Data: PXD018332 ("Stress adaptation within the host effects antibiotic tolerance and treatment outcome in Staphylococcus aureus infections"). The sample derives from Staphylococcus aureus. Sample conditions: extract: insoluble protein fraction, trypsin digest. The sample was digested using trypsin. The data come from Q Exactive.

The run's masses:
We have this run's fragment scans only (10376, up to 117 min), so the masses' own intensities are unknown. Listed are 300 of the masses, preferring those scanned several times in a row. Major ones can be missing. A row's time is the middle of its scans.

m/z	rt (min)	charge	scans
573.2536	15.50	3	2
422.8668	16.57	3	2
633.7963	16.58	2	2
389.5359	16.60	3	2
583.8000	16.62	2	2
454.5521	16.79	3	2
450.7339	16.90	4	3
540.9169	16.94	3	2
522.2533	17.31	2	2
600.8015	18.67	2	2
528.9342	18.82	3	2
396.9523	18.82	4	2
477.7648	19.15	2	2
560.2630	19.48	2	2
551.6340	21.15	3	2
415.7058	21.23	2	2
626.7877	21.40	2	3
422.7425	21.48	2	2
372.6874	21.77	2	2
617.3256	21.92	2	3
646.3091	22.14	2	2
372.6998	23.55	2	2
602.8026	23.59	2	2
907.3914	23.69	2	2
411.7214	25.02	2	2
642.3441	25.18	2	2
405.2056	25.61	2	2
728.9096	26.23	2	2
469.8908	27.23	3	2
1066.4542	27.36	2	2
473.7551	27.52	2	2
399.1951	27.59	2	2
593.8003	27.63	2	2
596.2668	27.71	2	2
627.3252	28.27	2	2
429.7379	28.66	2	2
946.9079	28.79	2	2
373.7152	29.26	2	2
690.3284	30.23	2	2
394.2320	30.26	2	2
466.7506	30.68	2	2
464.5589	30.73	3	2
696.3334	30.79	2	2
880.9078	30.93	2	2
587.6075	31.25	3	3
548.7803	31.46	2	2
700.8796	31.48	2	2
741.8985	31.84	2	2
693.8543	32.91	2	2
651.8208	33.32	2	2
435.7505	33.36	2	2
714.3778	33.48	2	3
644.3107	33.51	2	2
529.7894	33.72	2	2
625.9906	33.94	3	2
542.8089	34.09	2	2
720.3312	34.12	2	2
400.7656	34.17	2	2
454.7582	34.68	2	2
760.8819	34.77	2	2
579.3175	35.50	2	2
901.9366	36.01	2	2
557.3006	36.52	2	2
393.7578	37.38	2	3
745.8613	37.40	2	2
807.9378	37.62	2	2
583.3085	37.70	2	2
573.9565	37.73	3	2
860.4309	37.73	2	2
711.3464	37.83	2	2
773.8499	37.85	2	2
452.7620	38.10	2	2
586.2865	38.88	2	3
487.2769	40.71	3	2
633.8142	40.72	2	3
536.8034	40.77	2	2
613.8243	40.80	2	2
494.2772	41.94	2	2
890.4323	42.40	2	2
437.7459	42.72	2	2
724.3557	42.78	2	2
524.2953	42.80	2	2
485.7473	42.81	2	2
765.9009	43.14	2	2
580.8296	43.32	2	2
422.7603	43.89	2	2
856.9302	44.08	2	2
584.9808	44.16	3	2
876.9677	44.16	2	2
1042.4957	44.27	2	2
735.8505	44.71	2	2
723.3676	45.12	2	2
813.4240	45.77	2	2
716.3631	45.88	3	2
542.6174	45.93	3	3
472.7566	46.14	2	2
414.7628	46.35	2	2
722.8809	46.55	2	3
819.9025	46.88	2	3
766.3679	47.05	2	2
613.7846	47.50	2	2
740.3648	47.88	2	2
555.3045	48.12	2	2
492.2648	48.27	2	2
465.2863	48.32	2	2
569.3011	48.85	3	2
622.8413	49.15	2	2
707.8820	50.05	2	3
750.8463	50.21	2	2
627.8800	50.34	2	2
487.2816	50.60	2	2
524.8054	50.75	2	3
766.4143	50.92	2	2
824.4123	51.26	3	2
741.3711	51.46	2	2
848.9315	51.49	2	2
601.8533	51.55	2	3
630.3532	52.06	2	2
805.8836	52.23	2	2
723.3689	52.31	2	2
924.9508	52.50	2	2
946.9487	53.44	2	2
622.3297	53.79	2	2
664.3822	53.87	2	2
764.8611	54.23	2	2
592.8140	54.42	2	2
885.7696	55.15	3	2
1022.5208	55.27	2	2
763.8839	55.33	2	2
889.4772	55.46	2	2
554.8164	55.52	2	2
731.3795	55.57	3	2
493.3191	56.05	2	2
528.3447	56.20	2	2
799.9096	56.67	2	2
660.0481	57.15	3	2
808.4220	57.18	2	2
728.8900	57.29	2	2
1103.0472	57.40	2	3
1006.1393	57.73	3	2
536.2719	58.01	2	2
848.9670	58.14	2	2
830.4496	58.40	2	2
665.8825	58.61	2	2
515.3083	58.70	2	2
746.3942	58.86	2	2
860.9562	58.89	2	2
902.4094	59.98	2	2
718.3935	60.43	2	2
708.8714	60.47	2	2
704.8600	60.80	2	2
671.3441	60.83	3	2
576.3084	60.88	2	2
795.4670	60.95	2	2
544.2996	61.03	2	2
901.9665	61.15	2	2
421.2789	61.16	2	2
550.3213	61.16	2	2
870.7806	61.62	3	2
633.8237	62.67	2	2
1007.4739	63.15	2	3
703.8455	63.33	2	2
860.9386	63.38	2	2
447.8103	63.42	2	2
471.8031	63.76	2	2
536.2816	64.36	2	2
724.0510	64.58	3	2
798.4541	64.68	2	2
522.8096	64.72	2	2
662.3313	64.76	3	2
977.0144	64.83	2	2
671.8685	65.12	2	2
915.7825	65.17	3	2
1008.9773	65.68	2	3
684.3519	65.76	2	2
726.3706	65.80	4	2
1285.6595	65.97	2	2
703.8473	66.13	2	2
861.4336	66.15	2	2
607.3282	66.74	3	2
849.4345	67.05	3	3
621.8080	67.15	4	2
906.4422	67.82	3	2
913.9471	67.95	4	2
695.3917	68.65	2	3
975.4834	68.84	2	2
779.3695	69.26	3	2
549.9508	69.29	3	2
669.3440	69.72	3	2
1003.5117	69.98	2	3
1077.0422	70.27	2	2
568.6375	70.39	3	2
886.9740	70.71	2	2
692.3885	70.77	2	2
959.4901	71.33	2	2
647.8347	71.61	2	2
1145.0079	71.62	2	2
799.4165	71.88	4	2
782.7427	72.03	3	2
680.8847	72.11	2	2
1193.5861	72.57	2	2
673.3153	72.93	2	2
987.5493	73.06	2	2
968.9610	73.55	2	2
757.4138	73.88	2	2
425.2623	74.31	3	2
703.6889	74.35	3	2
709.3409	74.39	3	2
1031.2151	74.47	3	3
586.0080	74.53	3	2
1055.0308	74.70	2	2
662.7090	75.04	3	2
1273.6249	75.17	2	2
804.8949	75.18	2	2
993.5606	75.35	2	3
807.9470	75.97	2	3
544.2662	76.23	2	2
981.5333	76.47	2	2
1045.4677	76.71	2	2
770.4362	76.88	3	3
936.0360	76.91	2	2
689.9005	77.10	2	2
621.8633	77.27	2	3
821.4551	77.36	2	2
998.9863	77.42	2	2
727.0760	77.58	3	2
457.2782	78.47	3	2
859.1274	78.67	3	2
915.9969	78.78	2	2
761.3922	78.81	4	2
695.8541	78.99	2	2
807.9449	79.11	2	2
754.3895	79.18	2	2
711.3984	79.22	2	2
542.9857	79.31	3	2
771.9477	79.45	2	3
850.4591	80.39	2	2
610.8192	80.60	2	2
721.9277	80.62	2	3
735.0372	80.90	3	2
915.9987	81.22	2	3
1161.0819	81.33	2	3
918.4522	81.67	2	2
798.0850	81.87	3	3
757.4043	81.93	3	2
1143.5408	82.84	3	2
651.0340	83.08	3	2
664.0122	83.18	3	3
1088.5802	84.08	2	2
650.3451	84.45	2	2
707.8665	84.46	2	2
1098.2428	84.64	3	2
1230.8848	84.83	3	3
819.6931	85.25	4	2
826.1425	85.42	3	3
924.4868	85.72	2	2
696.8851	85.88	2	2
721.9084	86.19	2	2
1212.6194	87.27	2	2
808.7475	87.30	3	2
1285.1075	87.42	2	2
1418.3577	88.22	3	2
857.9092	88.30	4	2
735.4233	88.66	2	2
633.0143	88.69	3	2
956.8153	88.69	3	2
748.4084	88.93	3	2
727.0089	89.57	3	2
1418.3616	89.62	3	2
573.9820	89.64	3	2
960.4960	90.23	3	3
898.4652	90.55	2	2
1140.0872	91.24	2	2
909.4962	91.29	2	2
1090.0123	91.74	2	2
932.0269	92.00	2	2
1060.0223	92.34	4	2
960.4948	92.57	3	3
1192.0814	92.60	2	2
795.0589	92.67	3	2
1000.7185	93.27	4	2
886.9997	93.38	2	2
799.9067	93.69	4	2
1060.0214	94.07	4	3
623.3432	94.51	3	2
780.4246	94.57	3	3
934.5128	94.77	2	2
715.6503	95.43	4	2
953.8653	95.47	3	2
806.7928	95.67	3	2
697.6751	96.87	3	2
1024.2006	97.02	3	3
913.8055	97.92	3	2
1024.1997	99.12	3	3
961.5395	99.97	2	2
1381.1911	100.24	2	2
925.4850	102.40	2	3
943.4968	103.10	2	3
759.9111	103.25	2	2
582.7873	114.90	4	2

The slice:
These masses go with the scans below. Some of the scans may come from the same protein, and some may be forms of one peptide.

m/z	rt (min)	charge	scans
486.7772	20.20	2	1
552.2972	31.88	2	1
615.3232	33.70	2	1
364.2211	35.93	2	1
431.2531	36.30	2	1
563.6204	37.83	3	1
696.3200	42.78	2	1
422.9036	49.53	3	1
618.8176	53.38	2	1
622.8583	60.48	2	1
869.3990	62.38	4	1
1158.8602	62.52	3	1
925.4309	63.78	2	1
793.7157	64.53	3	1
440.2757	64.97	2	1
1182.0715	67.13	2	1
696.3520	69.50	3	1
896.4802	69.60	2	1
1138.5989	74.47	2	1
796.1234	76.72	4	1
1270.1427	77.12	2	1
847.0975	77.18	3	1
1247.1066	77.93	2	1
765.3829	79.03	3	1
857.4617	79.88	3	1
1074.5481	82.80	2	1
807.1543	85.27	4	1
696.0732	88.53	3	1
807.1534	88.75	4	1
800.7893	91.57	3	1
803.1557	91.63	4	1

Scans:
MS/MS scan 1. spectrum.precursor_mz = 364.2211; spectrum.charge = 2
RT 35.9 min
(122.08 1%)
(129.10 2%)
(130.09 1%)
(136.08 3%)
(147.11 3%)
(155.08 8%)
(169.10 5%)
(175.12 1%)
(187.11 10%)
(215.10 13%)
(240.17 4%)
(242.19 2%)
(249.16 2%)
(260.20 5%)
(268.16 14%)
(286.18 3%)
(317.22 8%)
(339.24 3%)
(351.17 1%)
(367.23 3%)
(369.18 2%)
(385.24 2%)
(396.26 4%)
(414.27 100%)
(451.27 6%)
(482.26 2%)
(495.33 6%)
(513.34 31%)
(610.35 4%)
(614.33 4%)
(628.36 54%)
Match: VDVPGLK
P(correct): 99%
Assigned peaks:
129.10 → y1-H2O
130.09 → y1-NH3
147.11 → y1
155.08 → int. PG
187.11 → a2
215.10 → b2
242.19 → y2-H2O
260.20 → y2
268.16 → int. PGL
286.18 → a3
317.22 → y3
367.23 → int. VPGL
369.18 → int. DVPG
396.26 → y4-H2O
414.27 → y4
513.34 → y5
610.35 → y6-H2O
628.36 → y6

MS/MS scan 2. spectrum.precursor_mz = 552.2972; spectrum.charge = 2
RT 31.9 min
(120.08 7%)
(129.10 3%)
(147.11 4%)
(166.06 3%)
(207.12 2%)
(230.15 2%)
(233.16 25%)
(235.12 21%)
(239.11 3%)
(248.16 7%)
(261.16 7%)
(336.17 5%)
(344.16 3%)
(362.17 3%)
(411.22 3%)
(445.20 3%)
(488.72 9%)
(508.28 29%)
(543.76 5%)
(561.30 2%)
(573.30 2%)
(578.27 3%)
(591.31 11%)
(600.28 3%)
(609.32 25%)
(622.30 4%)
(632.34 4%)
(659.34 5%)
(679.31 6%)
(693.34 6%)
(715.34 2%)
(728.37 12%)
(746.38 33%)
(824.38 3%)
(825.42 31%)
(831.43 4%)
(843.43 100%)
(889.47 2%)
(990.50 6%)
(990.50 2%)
Match: IFPHTPYTK
P(correct): 99%
Assigned peaks:
120.08 → immonium F
129.10 → y1-H2O
147.11 → y1
207.12 → int. PH-CO
230.15 → y2-H2O
233.16 → a2
235.12 → int. PH
239.11 → int. HT
248.16 → y2
261.16 → b2
336.17 → int. PHT
344.16 → int. TPY-H2O
362.17 → int. TPY
411.22 → y3
508.28 → y4
591.31 → y5-H2O
609.32 → y5
728.37 → y6-H2O
746.38 → y6
825.42 → y7-H2O
843.43 → y7
990.50 → y8

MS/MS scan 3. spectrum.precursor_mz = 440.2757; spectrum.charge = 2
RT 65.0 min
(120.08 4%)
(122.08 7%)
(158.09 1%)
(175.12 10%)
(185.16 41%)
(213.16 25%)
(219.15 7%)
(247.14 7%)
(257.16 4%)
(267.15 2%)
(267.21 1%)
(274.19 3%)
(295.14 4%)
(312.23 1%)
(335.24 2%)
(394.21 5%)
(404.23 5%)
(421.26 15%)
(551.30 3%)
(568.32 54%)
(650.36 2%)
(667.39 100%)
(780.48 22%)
Match: VLVFFVR
P(correct): 99%
Assigned peaks:
120.08 → immonium F
158.09 → y1-NH3
175.12 → y1
185.16 → a2
213.16 → b2
219.15 → int. VF-CO
247.14 → int. VF
257.16 → y2-NH3
267.15 → int. FF-CO
274.19 → y2
295.14 → int. FF
312.23 → b3
394.21 → int. VFF
404.23 → y3-NH3
421.26 → y3
551.30 → y4-NH3
568.32 → y4
650.36 → y5-NH3
667.39 → y5
780.48 → y6

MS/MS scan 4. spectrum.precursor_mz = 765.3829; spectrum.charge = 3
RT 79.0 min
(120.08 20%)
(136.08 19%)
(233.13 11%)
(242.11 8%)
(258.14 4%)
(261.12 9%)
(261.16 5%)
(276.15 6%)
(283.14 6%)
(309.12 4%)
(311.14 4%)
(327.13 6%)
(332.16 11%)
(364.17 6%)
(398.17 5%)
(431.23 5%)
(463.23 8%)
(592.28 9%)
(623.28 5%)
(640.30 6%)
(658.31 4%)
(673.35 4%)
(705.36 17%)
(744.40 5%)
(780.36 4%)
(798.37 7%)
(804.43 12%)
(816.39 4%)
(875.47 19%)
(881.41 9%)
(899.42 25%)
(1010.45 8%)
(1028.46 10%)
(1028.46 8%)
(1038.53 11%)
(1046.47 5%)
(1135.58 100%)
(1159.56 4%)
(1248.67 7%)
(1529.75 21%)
Match: QSQAATASATELPYAVLEAMGGK
P(correct): 99%
Assigned peaks:
136.08 → immonium Y
233.13 → int. PY-CO
261.12 → int. PY
261.16 → y3
327.13 → b3-NH3
332.16 → int. PYA
398.17 → b4-NH3
431.23 → int. PYAV
463.23 → y5
592.28 → y6
640.30 → b7-H2O
658.31 → b7
673.35 → int. PYAVLE
705.36 → y7
798.37 → b9-H2O
804.43 → y8
816.39 → b9
875.47 → y9
899.42 → b10-H2O
1028.46 → b11-H2O
1038.53 → y10
1046.47 → b11
1135.58 → y11
1159.56 → b12
1248.67 → y12

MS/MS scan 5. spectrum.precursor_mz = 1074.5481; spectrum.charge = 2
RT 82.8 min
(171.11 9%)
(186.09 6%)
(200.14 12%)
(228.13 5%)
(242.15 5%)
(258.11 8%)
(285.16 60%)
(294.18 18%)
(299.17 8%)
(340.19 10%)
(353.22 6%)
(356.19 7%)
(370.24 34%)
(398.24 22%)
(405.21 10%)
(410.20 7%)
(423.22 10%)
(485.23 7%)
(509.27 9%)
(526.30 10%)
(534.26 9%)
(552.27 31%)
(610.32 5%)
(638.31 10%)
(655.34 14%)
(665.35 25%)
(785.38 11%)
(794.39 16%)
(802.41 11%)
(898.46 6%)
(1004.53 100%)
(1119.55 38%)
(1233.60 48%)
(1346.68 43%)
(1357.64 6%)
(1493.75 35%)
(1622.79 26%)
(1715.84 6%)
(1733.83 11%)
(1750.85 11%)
Match: VANIQEFLNDPLEIEEFK
P(correct): 99%
Assigned peaks:
171.11 → b2
186.09 → int. AN
200.14 → int. NI-CO
228.13 → int. NI
242.15 → int. IQ
258.11 → int. QE
285.16 → b3
294.18 → y2
299.17 → int. ANI
340.19 → int. PLE
356.19 → int. NIQ
370.24 → a4
398.24 → b4
405.21 → y3-H2O
423.22 → y3
485.23 → int. NIQE
509.27 → b5-NH3
526.30 → b5
534.26 → y4-H2O
552.27 → y4
638.31 → b6-NH3
655.34 → b6
665.35 → y5
785.38 → b7-NH3
794.39 → y6
802.41 → b7
898.46 → b8-NH3
1004.53 → y8
1119.55 → y9
1233.60 → y10
1346.68 → y11
1493.75 → y12
1622.79 → y13
1733.83 → y14-NH3
1750.85 → y14

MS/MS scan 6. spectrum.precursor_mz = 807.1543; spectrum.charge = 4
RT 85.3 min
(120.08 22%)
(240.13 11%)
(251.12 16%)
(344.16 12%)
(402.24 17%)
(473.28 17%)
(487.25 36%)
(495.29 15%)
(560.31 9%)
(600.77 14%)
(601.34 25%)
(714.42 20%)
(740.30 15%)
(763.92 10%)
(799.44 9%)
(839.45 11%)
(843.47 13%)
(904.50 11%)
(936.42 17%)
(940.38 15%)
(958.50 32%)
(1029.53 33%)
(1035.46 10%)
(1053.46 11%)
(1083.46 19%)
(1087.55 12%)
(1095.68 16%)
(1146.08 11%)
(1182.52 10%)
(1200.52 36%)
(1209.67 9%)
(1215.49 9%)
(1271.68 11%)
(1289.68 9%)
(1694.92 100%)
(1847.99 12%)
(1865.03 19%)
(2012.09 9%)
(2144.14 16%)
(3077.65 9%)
Match: FMQGEFPVM[Oxidation]MFGLPAAALAIYHTAKPENK
P(correct): 70%
Other contenders: FMQGEFPVMM[Oxidation]FGLPAAALAIYHTAKPENK, probability 15%
Same sequence; the site is what is uncertain.
Assigned peaks, taking the likeliest candidate:
120.08 → immonium F
240.13 → int. PAA
251.12 → a2
344.16 → int. PVM[Oxidation]
487.25 → y4
495.29 → int. PAAALA
740.30 → b6
763.92 → y14^2
799.44 → y15^2
839.45 → y16-NH3^2
904.50 → y17^2
936.42 → b8
1083.46 → b9
1087.55 → y9
1271.68 → y11
1694.92 → y16
1847.99 → y18-NH3
1865.03 → y18
2012.09 → y19

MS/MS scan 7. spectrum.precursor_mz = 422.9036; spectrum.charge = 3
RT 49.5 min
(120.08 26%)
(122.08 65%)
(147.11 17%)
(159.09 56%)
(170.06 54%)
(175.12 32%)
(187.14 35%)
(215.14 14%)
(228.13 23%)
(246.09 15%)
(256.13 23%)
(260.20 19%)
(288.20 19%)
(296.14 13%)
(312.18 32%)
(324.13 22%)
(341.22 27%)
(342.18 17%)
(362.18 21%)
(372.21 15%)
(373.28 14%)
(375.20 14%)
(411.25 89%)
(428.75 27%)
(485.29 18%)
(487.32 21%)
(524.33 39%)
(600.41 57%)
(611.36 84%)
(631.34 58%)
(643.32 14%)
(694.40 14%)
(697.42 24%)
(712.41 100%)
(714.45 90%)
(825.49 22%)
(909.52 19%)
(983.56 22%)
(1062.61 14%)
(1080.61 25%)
Match: WPGTITSIVHR
P(correct): 99%
Assigned peaks:
159.09 → immonium W
175.12 → y1
187.14 → int. TI-CO
215.14 → int. TI
256.13 → int. PGT
312.18 → y2
411.25 → y3
524.33 → y4
611.36 → y5
694.40 → y6-H2O
712.41 → y6
825.49 → y7
909.52 → y8-NH3
983.56 → y9
1062.61 → y10-H2O
1080.61 → y10

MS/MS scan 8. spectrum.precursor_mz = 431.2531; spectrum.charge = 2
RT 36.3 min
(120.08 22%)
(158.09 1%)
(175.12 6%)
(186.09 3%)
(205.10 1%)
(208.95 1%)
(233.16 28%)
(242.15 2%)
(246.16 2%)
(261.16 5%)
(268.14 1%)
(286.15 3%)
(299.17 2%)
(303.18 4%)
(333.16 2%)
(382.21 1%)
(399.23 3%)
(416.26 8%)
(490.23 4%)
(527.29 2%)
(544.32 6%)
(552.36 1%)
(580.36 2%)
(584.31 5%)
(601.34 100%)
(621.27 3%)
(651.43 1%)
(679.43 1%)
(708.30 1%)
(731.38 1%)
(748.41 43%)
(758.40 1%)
Match: LFGQLQR
P(correct): 90%
Assigned peaks:
120.08 → immonium F
158.09 → y1-NH3
175.12 → y1
186.09 → int. GQ
205.10 → int. FG
233.16 → a2
242.15 → int. QL
261.16 → b2
286.15 → y2-NH3
299.17 → int. GQL
303.18 → y2
333.16 → int. FGQ
399.23 → y3-NH3
416.26 → y3
527.29 → y4-NH3
544.32 → y4
584.31 → y5-NH3
601.34 → y5
731.38 → y6-NH3
748.41 → y6

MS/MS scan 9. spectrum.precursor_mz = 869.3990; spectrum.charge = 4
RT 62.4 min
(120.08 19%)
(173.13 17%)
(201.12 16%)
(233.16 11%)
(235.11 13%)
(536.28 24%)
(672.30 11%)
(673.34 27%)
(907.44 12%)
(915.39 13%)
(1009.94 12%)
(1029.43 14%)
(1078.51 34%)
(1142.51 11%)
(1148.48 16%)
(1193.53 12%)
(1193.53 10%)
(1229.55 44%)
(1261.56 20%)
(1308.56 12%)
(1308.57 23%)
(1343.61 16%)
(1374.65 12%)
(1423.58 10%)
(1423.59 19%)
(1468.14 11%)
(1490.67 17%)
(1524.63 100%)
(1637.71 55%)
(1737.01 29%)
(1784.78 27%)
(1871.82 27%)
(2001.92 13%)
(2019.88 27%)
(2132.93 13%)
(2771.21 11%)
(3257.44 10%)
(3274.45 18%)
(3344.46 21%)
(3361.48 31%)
Match: ISGGGAVYHDTGNLNFSFITDDDGNSFHNFQK
P(correct): 99%
Assigned peaks:
120.08 → immonium F
173.13 → a2
201.12 → b2
235.11 → int. FS
536.28 → y4
673.34 → y5
907.44 → y7
1009.94 → y17^2
1078.51 → y9
1193.53 → y10
1229.55 → b13
1308.56 → y11
1308.57 → y23-NH3^2
1423.58 → y12
1524.63 → y13
1637.71 → y14
1784.78 → y15
1871.82 → y16
2132.93 → y18
3257.44 → y30-NH3
3274.45 → y30
3344.46 → y31-NH3
3361.48 → y31

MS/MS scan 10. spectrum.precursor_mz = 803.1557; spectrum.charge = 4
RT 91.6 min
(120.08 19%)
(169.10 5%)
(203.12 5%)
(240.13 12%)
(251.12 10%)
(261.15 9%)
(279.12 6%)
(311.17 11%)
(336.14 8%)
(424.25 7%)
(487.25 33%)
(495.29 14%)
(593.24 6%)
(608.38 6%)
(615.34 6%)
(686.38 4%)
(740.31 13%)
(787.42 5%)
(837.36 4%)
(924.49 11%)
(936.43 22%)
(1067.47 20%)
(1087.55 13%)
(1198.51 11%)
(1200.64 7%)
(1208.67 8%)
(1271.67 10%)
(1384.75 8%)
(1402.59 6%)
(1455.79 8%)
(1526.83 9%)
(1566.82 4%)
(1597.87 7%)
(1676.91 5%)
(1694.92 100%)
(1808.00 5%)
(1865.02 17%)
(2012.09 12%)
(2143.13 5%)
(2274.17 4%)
Match: FMQGEFPVMMFGLPAAALAIYHTAKPENK
P(correct): 99%
Assigned peaks:
120.08 → immonium F
169.10 → int. PA
240.13 → int. PAA
251.12 → a2
261.15 → y2
279.12 → b2
311.17 → int. PAAA
336.14 → int. MFG
424.25 → int. PAAAL
487.25 → y4
495.29 → int. PAAALA
593.24 → b5
615.34 → y5
686.38 → y6
740.31 → b6
787.42 → y7
837.36 → b7
924.49 → y8
936.43 → b8
1067.47 → b9
1087.55 → y9
1198.51 → b10
1200.64 → y10
1271.67 → y11
1384.75 → y12
1402.59 → b12
1455.79 → y13
1526.83 → y14
1597.87 → y15
1676.91 → y16-H2O
1694.92 → y16
1808.00 → y17
1865.02 → y18
2012.09 → y19
2143.13 → y20
2274.17 → y21

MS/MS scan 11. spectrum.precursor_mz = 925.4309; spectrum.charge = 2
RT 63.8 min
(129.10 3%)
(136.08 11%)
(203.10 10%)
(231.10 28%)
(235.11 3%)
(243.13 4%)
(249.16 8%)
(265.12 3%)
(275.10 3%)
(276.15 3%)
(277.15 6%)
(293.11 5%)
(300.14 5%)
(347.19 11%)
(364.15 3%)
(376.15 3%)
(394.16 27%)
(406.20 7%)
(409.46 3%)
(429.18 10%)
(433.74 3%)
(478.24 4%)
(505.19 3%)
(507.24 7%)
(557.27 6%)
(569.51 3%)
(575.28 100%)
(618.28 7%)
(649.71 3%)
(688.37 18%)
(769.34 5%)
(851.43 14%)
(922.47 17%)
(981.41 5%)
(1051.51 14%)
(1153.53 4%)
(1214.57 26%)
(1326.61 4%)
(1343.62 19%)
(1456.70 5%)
Match: TEYLEYEAYIPMAEK
P(correct): 99%
Assigned peaks:
129.10 → y1-H2O
136.08 → immonium Y
203.10 → a2
231.10 → b2
235.11 → int. AY
243.13 → int. LE
249.16 → int. YL-CO
265.12 → int. EY-CO
275.10 → int. EY-H2O
276.15 → y2
277.15 → int. YL
293.11 → int. EY
300.14 → int. PMA
347.19 → y3
364.15 → int. YEA
376.15 → b3-H2O
394.16 → b3
406.20 → int. EYL
429.18 → int. PMAE
478.24 → y4
507.24 → b4
557.27 → y5-H2O
575.28 → y5
618.28 → b5-H2O
688.37 → y6
851.43 → y7
922.47 → y8
981.41 → b8-H2O
1051.51 → y9
1214.57 → y10
1343.62 → y11
1456.70 → y12

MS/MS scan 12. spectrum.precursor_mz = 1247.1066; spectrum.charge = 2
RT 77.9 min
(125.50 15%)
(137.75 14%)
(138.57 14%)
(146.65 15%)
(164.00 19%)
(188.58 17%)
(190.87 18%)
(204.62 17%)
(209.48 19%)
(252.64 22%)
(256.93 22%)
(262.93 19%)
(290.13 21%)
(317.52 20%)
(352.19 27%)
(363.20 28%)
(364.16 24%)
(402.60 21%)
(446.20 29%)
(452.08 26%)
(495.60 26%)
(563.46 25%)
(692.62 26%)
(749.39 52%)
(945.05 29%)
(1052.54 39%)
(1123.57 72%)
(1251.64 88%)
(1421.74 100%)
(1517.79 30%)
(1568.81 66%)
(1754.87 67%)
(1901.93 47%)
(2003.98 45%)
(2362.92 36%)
Match: GGNYVTFGEFGLQATTTSWITSR
P(correct): 90%
Assigned peaks:
290.13 → int. TTS
363.20 → y3
749.39 → y6
1052.54 → y9
1123.57 → y10
1251.64 → y11
1421.74 → y13
1568.81 → y14
1754.87 → y16
1901.93 → y17

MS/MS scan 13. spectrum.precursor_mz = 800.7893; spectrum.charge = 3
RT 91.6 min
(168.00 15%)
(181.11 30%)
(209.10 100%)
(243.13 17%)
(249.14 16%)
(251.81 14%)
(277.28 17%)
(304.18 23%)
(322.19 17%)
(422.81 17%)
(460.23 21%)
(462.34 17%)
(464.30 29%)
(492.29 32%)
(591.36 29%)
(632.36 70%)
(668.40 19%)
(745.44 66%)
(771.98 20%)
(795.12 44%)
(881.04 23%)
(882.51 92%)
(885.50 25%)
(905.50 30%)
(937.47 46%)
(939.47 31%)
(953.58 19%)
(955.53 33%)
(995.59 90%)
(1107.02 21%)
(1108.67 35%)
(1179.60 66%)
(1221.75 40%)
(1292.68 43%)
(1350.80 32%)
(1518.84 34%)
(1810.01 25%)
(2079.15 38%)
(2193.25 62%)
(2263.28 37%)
Match: HAIGLVSDSGLELLIHIGLDTVK
P(correct): 99%
Assigned peaks:
181.11 → a2
209.10 → b2
243.13 → int. LE
304.18 → b3-H2O
322.19 → b3
460.23 → b10-H2O^2
464.30 → a5
492.29 → b5
591.36 → b6
632.36 → y6
745.44 → y7
882.51 → y8
905.50 → y17^2
937.47 → b10
995.59 → y9
1108.67 → y10
1179.60 → b12
1221.75 → y11
1292.68 → b13
1350.80 → y12
1518.84 → b15
1810.01 → y17
2079.15 → y20
2263.28 → y22

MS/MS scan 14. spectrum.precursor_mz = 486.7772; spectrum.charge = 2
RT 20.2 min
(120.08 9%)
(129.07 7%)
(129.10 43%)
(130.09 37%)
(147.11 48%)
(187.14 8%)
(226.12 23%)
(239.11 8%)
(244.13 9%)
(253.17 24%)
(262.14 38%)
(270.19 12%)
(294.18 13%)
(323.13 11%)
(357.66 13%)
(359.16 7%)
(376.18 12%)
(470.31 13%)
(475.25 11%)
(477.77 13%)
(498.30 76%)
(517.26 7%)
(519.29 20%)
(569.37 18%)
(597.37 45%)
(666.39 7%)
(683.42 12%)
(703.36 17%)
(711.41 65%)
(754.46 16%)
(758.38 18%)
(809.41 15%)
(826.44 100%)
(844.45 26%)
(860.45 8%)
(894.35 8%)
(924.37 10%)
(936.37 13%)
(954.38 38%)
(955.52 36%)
Match: LRVEVNDK
P(correct): 99%
Assigned peaks:
129.10 → y1-H2O
130.09 → y1-NH3
147.11 → y1
244.13 → y2-H2O
253.17 → b2-NH3
262.14 → y2
270.19 → b2
359.16 → y3-NH3
376.18 → y3
470.31 → a4
475.25 → y4
477.77 → p-H2O^2
498.30 → b4
569.37 → a5
597.37 → b5
683.42 → a6
703.36 → y6
711.41 → b6
809.41 → b7-NH3
826.44 → b7

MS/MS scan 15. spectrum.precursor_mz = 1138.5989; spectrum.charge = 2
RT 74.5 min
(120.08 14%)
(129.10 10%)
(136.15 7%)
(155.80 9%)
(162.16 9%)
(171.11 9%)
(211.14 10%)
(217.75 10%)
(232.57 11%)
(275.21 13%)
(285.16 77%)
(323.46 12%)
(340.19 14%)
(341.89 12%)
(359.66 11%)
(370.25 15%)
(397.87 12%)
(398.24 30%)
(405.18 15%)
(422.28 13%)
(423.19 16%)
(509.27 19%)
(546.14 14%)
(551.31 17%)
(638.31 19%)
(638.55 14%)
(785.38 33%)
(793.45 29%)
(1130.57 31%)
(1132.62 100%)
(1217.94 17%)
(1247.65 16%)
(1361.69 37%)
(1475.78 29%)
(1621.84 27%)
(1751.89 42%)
Compared with scan 5, the neutral mass is about 128.10 Da heavier. The peaks in common include scan 5's b2, b3 and b4. Moved by the same mass: that scan's y2 to 422.28 (y3 here), y3 to 551.31 (y4 here), y5 to 793.45 (y6 here), y8 to 1132.62 (y9 here), y9 to 1247.65 (y10 here).
Match: VANIQEFLNDPLEIEEFKK
P(correct): 99%
Assigned peaks:
120.08 → immonium F
129.10 → y1-H2O
171.11 → b2
211.14 → int. PL
275.21 → y2
285.16 → b3
340.19 → int. PLE
370.25 → a4
398.24 → b4
405.18 → int. QEF
422.28 → y3
509.27 → b5-NH3
551.31 → y4
638.31 → b6-NH3
785.38 → b7-NH3
793.45 → y6
1132.62 → y9
1247.65 → y10
1361.69 → y11
1621.84 → y13

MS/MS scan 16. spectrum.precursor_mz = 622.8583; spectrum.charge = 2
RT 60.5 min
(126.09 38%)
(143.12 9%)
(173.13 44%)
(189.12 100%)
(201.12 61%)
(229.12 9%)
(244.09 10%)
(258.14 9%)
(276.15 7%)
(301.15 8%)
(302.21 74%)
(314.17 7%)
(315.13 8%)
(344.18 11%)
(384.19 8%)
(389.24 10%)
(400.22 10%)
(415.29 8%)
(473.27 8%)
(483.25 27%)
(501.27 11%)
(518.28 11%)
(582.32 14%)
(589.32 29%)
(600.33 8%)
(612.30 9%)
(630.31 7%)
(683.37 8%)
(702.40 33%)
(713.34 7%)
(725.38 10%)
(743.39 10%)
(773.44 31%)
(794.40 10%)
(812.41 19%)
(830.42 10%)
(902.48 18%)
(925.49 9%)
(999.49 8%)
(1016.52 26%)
Match: LISETLAQLEK
P(correct): 30%
Assigned peaks:
258.14 → y2-H2O
276.15 → y2
389.24 → y3
501.27 → y9-NH3^2
Looks chimeric with: DLNEAIAELEK, charge 2, m/z 622.82; its peaks: b2 229.12, y4 518.28, y5 589.32, y6 702.40, y7 773.44, y8 902.48, y9 1016.52

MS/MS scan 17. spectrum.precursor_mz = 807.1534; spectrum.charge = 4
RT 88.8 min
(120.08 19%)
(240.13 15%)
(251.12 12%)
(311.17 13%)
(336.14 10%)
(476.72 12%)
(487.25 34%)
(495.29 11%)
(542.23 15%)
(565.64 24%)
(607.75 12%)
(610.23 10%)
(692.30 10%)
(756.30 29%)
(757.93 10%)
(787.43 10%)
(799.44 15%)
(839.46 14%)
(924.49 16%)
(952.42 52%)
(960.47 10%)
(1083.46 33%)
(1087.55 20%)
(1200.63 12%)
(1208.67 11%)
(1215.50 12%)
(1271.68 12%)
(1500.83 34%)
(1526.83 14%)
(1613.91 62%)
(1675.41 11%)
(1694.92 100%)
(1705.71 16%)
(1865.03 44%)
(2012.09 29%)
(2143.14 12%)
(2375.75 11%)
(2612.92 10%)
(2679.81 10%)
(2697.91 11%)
Compared with scan 10, this peptide measures about 15.99 Da heavier. The peaks in common include that scan's y9, y10, y11, y14, y16, y18, y19 and y20. Shifted by that mass: that scan's b6 to 756.30, b8 to 952.42, b9 to 1083.46.
Match: FM[Oxidation]QGEFPVMMFGLPAAALAIYHTAKPENK
P(correct): 99%
Assigned peaks:
120.08 → immonium F
240.13 → int. PAA
311.17 → int. PAAA
336.14 → int. MFG
487.25 → y4
495.29 → int. PAAALA
565.64 → y16^3
692.30 → b6-CH4SO
756.30 → b6
787.43 → y7
799.44 → y15^2
839.46 → y16-NH3^2
924.49 → y8
952.42 → b8
1083.46 → b9
1087.55 → y9
1200.63 → y10
1271.68 → y11
1526.83 → y14
1694.92 → y16
1865.03 → y18
2012.09 → y19
2143.14 → y20

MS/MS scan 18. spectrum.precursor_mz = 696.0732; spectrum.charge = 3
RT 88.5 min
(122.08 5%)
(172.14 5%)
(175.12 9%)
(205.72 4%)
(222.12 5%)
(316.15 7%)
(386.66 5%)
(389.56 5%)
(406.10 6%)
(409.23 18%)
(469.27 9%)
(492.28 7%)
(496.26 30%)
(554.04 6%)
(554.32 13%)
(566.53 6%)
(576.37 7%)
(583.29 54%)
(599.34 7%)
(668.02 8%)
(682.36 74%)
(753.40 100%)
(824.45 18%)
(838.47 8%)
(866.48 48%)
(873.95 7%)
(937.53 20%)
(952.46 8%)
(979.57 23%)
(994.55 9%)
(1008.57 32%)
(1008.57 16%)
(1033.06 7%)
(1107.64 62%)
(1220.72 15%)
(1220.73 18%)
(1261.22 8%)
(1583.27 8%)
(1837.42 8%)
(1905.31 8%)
Match: IGPLQISDIAVLIAVSSPHR
P(correct): 99%
Assigned peaks:
175.12 → y1
316.15 → int. ISD
409.23 → y3
492.28 → b5-NH3
496.26 → y4
583.29 → y5
682.36 → y6
753.40 → y7
824.45 → b8
866.48 → y8
937.53 → b9
979.57 → y9
1008.57 → b10
1107.64 → b11
1220.72 → b12

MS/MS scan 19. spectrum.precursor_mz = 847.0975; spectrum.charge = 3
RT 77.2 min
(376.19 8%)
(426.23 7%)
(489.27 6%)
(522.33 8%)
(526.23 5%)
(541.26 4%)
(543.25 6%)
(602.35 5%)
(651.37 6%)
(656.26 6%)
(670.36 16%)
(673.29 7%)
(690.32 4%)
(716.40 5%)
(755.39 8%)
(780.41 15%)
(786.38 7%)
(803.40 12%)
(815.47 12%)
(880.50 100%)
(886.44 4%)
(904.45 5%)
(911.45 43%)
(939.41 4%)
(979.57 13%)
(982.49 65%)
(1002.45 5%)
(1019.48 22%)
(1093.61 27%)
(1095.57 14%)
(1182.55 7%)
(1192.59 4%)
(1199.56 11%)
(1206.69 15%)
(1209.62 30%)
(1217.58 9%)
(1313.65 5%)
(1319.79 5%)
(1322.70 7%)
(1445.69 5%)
Match: FISNNNITDPTLNLAMEEYVLK
P(correct): 99%
Assigned peaks:
426.23 → int. PTLN
522.33 → y4
651.37 → y5
673.29 → b6-NH3
690.32 → b6
780.41 → y6
786.38 → b7-NH3
803.40 → b7
886.44 → b8-H2O
904.45 → b8
911.45 → y7
982.49 → y8
1002.45 → b9-NH3
1019.48 → b9
1095.57 → y9
1192.59 → y10-NH3
1199.56 → b11-H2O
1209.62 → y10
1217.58 → b11
1313.65 → b12-NH3
1322.70 → y11

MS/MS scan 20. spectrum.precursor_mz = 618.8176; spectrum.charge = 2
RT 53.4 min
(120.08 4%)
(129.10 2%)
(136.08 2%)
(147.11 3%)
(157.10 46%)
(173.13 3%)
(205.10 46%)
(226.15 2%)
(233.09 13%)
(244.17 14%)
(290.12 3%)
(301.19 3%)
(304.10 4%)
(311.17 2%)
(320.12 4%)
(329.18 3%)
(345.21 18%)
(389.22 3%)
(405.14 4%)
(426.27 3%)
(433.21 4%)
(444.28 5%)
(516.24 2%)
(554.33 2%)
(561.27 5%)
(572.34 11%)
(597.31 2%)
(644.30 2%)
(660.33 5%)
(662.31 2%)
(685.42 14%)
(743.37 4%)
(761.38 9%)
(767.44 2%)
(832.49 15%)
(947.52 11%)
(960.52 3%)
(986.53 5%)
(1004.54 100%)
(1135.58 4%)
Match: TMGDFLQVTPK
P(correct): 99%
Assigned peaks:
120.08 → immonium F
129.10 → y1-H2O
147.11 → y1
205.10 → a2
226.15 → y2-H2O
233.09 → b2
244.17 → y2
290.12 → b3
304.10 → int. MGD
311.17 → int. QVT-H2O
320.12 → int. GDF
329.18 → int. QVT
345.21 → y3
389.22 → int. FLQ
405.14 → b4
426.27 → y4-H2O
433.21 → int. GDFL
444.28 → y4
554.33 → y5-H2O
572.34 → y5
685.42 → y6
832.49 → y7
947.52 → y8
986.53 → y9-H2O
1004.54 → y9
1135.58 → y10

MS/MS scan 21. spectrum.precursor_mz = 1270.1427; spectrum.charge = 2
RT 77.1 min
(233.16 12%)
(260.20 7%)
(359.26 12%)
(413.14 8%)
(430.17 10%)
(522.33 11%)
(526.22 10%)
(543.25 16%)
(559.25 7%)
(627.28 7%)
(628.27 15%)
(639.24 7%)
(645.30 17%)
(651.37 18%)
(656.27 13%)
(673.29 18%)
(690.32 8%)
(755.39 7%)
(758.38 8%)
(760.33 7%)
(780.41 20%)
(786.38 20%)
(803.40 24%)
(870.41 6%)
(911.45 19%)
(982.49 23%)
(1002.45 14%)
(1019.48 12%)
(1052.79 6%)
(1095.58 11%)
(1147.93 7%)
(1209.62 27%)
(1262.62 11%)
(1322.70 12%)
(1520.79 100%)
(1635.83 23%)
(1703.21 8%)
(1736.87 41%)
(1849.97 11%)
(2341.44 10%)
The same neutral mass as scan 19, at another charge and at about the same time. Recurring here: scan 19's y4, y5, y6, y7, y8, y9, y10 and y11.
Match: FISNNNITDPTLNLAMEEYVLK
P(correct): 99%
Assigned peaks:
233.16 → a2
260.20 → y2
359.26 → y3
430.17 → int. SNNN
522.33 → y4
559.25 → b5-NH3
651.37 → y5
673.29 → b6-NH3
690.32 → b6
780.41 → y6
786.38 → b7-NH3
803.40 → b7
911.45 → y7
982.49 → y8
1002.45 → b9-NH3
1019.48 → b9
1095.58 → y9
1209.62 → y10
1322.70 → y11
1520.79 → y13
1635.83 → y14
1736.87 → y15
1849.97 → y16

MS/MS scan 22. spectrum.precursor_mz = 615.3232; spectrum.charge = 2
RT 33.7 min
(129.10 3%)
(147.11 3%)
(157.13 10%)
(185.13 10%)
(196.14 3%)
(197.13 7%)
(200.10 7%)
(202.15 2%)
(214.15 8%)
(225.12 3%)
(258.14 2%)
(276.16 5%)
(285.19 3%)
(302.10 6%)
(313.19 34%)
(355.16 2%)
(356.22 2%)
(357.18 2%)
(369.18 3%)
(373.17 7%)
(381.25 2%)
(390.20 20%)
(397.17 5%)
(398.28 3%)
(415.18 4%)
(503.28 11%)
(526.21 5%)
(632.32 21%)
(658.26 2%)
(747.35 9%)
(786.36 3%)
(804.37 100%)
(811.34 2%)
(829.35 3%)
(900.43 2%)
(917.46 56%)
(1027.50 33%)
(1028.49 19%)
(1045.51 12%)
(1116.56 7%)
Match: LAQIGDEINEK
P(correct): 99%
Assigned peaks:
129.10 → y1-H2O
147.11 → y1
157.13 → a2
185.13 → b2
200.10 → int. AQ
258.14 → y2-H2O
276.16 → y2
285.19 → a3
302.10 → int. GDE
313.19 → b3
357.18 → int. EIN
373.17 → y3-NH3
390.20 → y3
415.18 → int. IGDE
503.28 → y4
632.32 → y5
747.35 → y6
786.36 → y7-H2O
804.37 → y7
900.43 → y8-NH3
917.46 → y8
1027.50 → y9-H2O
1028.49 → y9-NH3
1045.51 → y9
1116.56 → y10

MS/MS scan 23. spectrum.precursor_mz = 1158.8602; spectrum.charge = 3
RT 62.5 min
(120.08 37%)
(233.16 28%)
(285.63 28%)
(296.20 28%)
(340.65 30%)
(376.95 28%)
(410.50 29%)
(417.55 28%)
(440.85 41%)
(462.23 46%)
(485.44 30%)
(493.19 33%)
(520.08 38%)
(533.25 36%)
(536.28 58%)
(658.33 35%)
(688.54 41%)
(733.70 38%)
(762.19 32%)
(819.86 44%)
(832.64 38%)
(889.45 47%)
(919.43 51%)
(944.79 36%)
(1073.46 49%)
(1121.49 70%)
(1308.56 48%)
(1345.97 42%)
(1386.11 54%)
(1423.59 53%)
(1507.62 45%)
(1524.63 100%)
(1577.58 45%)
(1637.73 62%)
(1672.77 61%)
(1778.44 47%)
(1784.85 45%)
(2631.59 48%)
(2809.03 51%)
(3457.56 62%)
The same neutral mass as scan 9, at another charge and at about the same time. The peaks in common include that scan's y4, y11, y12, y13 and y14.
Match: ISGGGAVYHDTGNLNFSFITDDDGNSFHNFQK
P(correct): 60%
Assigned peaks:
120.08 → immonium F
462.23 → int. LNFS
536.28 → y4
919.43 → b18^2
1308.56 → y11
1423.59 → y12
1507.62 → y13-NH3
1524.63 → y13
1637.73 → y14
1672.77 → b17-H2O

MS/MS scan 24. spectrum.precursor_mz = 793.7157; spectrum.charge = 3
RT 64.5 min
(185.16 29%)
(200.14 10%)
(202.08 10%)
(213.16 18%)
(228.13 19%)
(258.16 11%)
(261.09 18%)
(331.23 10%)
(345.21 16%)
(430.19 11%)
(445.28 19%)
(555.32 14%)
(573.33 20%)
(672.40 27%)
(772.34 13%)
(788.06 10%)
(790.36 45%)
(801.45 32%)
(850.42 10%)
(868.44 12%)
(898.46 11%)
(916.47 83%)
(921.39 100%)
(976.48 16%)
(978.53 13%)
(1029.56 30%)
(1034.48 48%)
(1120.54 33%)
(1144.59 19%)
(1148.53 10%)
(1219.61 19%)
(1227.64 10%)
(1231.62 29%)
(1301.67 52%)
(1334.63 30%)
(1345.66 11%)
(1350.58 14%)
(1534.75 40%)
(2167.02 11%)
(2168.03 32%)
Match: M[Oxidation]FSHGTLMLNSDLDEVQNALK
P(correct): 99%
Assigned peaks:
200.14 → int. LN-CO
202.08 → int. NS
228.13 → int. LN
331.23 → y3
430.19 → int. LNSD
445.28 → y4
573.33 → y5
672.40 → y6
772.34 → b7-H2O
790.36 → b7
801.45 → y7
898.46 → y8-H2O
916.47 → y8
921.39 → b8
1029.56 → y9
1034.48 → b9
1144.59 → y10
1148.53 → b10
1231.62 → y11
1345.66 → y12
1350.58 → b12

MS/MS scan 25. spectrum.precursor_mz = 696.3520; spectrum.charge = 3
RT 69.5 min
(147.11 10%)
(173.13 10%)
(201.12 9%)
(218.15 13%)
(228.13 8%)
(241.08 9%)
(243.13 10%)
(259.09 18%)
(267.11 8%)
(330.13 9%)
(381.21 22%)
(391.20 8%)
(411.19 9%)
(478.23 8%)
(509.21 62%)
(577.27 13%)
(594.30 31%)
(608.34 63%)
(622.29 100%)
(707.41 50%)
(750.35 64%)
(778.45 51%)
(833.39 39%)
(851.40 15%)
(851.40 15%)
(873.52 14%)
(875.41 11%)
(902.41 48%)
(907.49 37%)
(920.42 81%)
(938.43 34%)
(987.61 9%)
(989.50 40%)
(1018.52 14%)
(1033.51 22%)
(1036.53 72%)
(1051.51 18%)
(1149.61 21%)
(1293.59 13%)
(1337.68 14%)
Match: HEQNIQTSIEEAVLNYAK
P(correct): 99%
Assigned peaks:
147.11 → y1
201.12 → y2-NH3
218.15 → y2
228.13 → int. NI
241.08 → int. EE-H2O
243.13 → int. IE
259.09 → int. EE
267.11 → b2
330.13 → int. EEA
381.21 → y3
391.20 → int. LNY
478.23 → y4-NH3
509.21 → b4
594.30 → a5
608.34 → y5
622.29 → b5
707.41 → y6
750.35 → b6
778.45 → y7
833.39 → b7-H2O
851.40 → b7
907.49 → y8
920.42 → b8-H2O
938.43 → b8
1018.52 → y9-H2O
1033.51 → b9-H2O
1036.53 → y9
1051.51 → b9
1149.61 → y10
1337.68 → y12

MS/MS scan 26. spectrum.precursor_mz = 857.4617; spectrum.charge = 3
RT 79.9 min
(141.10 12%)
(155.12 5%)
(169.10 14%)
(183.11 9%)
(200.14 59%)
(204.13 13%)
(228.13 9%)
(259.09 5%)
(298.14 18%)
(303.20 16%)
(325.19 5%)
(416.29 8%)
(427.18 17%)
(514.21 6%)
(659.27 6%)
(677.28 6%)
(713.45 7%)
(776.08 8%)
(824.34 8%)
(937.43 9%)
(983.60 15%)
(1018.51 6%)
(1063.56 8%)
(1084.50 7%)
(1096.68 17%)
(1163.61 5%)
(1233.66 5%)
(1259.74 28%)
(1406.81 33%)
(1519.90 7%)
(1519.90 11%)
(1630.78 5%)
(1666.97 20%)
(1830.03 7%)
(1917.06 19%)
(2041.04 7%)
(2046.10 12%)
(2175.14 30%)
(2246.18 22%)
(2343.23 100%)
Match: NLPAEESYFLFYINRPSIIVGK
P(correct): 99%
Assigned peaks:
141.10 → int. PA-CO
169.10 → int. PA
200.14 → a2
204.13 → y2
228.13 → b2
259.09 → int. EE
298.14 → int. PAE
303.20 → y3
325.19 → b3
416.29 → y4
427.18 → int. PAEE
514.21 → int. PAEES
677.28 → int. PAEESY
713.45 → y7
983.60 → y9
1096.68 → y10
1163.61 → y20-NH3^2
1259.74 → y11
1406.81 → y12
1519.90 → y13
1666.97 → y14
1830.03 → y15
1917.06 → y16
2046.10 → y17
2175.14 → y18
2246.18 → y19
2343.23 → y20

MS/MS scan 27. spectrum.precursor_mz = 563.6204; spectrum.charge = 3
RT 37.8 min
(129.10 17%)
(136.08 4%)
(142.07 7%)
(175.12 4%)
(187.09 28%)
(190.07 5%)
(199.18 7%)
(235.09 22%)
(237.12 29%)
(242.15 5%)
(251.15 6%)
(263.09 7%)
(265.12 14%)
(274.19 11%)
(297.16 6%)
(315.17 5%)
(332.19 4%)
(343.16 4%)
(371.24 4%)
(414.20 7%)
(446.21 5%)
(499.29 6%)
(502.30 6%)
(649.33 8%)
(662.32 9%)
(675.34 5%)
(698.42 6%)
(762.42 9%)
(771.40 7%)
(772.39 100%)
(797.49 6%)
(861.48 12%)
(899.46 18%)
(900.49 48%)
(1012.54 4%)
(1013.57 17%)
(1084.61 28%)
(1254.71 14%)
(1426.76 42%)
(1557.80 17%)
Match: MMGDGIAIKPSQGEVR
P(correct): 99%
Assigned peaks:
175.12 → y1
235.09 → a2
242.15 → int. GIA
263.09 → b2
274.19 → y2
343.16 → int. GDGI
414.20 → int. QGEV
675.34 → y6
772.39 → y7
900.49 → y8
1013.57 → y9
1084.61 → y10
1254.71 → y12
1426.76 → y14
1557.80 → y15

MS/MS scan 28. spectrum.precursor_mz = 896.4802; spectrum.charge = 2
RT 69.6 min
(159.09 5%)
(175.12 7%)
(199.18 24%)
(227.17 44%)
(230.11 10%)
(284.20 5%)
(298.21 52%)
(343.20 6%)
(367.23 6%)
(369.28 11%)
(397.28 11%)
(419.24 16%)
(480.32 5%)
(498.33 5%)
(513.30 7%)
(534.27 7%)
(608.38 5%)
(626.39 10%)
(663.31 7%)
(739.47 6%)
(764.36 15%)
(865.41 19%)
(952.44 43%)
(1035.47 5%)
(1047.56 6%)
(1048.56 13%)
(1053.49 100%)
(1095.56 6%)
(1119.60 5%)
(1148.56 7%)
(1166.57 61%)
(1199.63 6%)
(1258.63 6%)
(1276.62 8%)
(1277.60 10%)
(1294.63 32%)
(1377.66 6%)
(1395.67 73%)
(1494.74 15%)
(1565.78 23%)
Match: IIAVTQLTSTTEDMLR
P(correct): 99%
Assigned peaks:
175.12 → y1
199.18 → a2
227.17 → b2
230.11 → int. TQ
284.20 → int. IAV
298.21 → b3
343.20 → int. TQL
369.28 → a4
397.28 → b4
419.24 → y3
480.32 → b5-H2O
498.33 → b5
534.27 → y4
608.38 → b6-H2O
626.39 → b6
663.31 → y5
739.47 → b7
764.36 → y6
865.41 → y7
952.44 → y8
1035.47 → y9-H2O
1053.49 → y9
1148.56 → y10-H2O
1166.57 → y10
1276.62 → y11-H2O
1277.60 → y11-NH3
1294.63 → y11
1377.66 → y12-H2O
1395.67 → y12
1494.74 → y13
1565.78 → y14

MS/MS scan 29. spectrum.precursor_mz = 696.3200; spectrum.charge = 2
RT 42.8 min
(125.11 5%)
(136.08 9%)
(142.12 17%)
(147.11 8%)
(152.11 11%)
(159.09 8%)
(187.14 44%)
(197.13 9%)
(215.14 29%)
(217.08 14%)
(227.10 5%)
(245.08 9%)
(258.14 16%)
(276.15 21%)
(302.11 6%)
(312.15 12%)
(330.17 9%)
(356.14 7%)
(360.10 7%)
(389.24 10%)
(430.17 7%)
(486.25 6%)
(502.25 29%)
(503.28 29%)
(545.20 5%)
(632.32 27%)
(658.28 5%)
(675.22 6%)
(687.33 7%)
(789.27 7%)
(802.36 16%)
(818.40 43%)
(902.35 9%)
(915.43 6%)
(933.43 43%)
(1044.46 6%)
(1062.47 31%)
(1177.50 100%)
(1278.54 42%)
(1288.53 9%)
Match: LTDEDWENIEK
P(correct): 99%
Assigned peaks:
147.11 → y1
159.09 → immonium W
187.14 → a2
197.13 → b2-H2O
215.14 → b2
217.08 → int. TD
245.08 → int. DE
258.14 → y2-H2O
276.15 → y2
302.11 → int. DW
312.15 → b3-H2O
330.17 → b3
360.10 → int. DED
389.24 → y3
430.17 → int. WEN
486.25 → y4-NH3
503.28 → y4
545.20 → int. DWEN
632.32 → y5
818.40 → y6
933.43 → y7
1044.46 → y8-H2O
1062.47 → y8
1177.50 → y9
1278.54 → y10

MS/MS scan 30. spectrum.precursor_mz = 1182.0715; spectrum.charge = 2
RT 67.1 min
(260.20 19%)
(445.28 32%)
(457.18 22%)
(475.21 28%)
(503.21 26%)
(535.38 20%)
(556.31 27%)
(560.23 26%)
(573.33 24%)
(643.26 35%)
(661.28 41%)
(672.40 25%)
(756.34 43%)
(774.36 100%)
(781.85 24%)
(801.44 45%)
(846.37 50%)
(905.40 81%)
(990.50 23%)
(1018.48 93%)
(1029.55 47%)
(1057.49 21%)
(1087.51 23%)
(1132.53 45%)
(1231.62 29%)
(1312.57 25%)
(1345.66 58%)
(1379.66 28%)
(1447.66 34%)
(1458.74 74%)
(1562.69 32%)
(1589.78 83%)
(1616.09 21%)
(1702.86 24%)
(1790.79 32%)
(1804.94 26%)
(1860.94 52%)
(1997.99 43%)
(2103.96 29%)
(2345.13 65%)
Relative to scan 24, the neutral mass is about 16.00 Da lighter. Shared peaks include that scan's y4, y5, y6, y7, y9, y11 and y12. Shifted by that mass: scan 24's b7 to 774.36, b8 to 905.40, b9 to 1018.48, b10 to 1132.53.
Match: MFSHGTLMLNSDLDEVQNALK
P(correct): 99%
Assigned peaks:
260.20 → y2
445.28 → y4
475.21 → a4
503.21 → b4
556.31 → y5-NH3
560.23 → b5
573.33 → y5
643.26 → b6-H2O
661.28 → b6
672.40 → y6
756.34 → b7-H2O
774.36 → b7
781.85 → b14^2
801.44 → y7
846.37 → b15^2
905.40 → b8
990.50 → y18-H2O^2
1018.48 → b9
1029.55 → y9
1132.53 → b10
1231.62 → y11
1345.66 → y12
1447.66 → b13
1458.74 → y13
1562.69 → b14
1589.78 → y14
1702.86 → y15
1790.79 → b16
1860.94 → y17
1997.99 → y18
2103.96 → b19

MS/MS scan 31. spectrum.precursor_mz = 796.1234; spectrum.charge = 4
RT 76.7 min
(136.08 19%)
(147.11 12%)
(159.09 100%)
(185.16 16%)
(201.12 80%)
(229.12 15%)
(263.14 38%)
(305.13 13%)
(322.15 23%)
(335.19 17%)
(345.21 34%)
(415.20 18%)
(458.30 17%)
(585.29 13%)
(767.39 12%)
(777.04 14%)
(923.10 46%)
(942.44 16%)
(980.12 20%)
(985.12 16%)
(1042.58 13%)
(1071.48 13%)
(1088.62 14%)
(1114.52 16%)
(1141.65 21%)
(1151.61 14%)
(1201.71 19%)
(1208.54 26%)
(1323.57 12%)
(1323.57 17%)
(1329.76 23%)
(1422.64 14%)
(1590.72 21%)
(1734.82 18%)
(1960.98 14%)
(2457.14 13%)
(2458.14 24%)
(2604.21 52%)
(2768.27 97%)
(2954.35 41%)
Match: DLWYFEDDHIIVNVVDHEDEISYSTK
P(correct): 99%
Assigned peaks:
136.08 → immonium Y
147.11 → y1
159.09 → immonium W
201.12 → a2
229.12 → b2
335.19 → y3
415.20 → b3
585.29 → y5
923.10 → y23^3
942.44 → y8
985.12 → y24^3
1071.48 → y9
1208.54 → y10
1323.57 → y11
1422.64 → y12
1734.82 → y15
1960.98 → y17
2457.14 → y21
2458.14 → y21 iso1
2604.21 → y22

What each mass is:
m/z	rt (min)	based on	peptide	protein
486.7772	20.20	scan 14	LRVEVNDK	ptsG
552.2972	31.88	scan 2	IFPHTPYTK	rplP
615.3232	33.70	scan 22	LAQIGDEINEK	moaE
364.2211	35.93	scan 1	VDVPGLK	ptsG
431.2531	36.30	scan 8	LFGQLQR	ptsG (or a close relative)
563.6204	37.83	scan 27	MMGDGIAIKPSQGEVR	ptsG
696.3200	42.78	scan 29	LTDEDWENIEK	SAV1028
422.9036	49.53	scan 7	WPGTITSIVHR	moaE
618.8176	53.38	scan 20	TMGDFLQVTPK	ptsG
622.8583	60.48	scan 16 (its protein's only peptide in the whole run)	LISETLAQLEK (only a guess)	Phage protein (A0AB72WBQ5), if the peptide is right (rests on one peptide)
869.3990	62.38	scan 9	ISGGGAVYHDTGNLNFSFITDDDGNSFHNFQK	SAV1028
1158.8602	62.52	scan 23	ISGGGAVYHDTGNLNFSFITDDDGNSFHNFQK (uncertain)	SAV1028, if the peptide is right
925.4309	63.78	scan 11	TEYLEYEAYIPMAEK	moaE
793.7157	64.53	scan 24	M[Oxidation]FSHGTLMLNSDLDEVQNALK	SAV1028
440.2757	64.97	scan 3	VLVFFVR	SAV1352
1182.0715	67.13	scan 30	MFSHGTLMLNSDLDEVQNALK	SAV1028
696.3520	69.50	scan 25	HEQNIQTSIEEAVLNYAK	pyrF
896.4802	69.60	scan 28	IIAVTQLTSTTEDMLR	pyrF
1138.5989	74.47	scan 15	VANIQEFLNDPLEIEEFKK	SAV1028
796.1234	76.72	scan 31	DLWYFEDDHIIVNVVDHEDEISYSTK	SAV1352
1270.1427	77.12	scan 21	FISNNNITDPTLNLAMEEYVLK	SAV1028
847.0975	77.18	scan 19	FISNNNITDPTLNLAMEEYVLK	SAV1028
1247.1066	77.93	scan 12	GGNYVTFGEFGLQATTTSWITSR	rplP
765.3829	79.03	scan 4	QSQAATASATELPYAVLEAMGGK	a variant or close relative of ptsG
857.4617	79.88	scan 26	NLPAEESYFLFYINRPSIIVGK	SAV1028
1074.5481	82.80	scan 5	VANIQEFLNDPLEIEEFK	SAV1028
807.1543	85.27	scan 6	FMQGEFPVM[Oxidation]MFGLPAAALAIYHTAKPENK (site uncertain)	ptsG
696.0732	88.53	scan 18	IGPLQISDIAVLIAVSSPHR	moaE
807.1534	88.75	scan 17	FM[Oxidation]QGEFPVMMFGLPAAALAIYHTAKPENK	ptsG
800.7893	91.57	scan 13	HAIGLVSDSGLELLIHIGLDTVK	ptsG
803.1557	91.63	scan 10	FMQGEFPVMMFGLPAAALAIYHTAKPENK	ptsG

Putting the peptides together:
- Scans 1, 4, 6, 8, 10, 13, 14, 17, 20 and 27: 8 peptides of PTS system glucose-specific EIICBA component (ptsG, Q99X32) or of its close relatives.
- Scans 2 and 12: 2 peptides of Large ribosomal subunit protein uL16 (rplP, Q99S28). These scans cover residues 23-45 and 68-76 of its 144 residues.
- Scans 3 and 31: 2 peptides of Uncharacterized protein SAV1352 (SAV1352, Q99UC6). These scans cover residues 25-31 and 73-98 of its 98 residues.
- Scans 5, 9, 15, 19, 21, 24, 26, 29 and 30: 7 peptides of Lipoate--protein ligase 1 (SAV1028, A0A0H3JR16). These scans cover residues 3-46, 70-101, 144-164, 182-200 and 217-227 of its 328 residues. Scan 23 may belong here too.
- Scans 7, 11, 18 and 22: 4 peptides of Molybdopterin synthase catalytic subunit (moaE, P65400). These scans cover residues 44-58 and 60-101 of its 148 residues.
- Scans 25 and 28: 2 peptides of Orotidine 5'-phosphate decarboxylase (pyrF, P65595). These scans cover residues 110-143 of its 230 residues.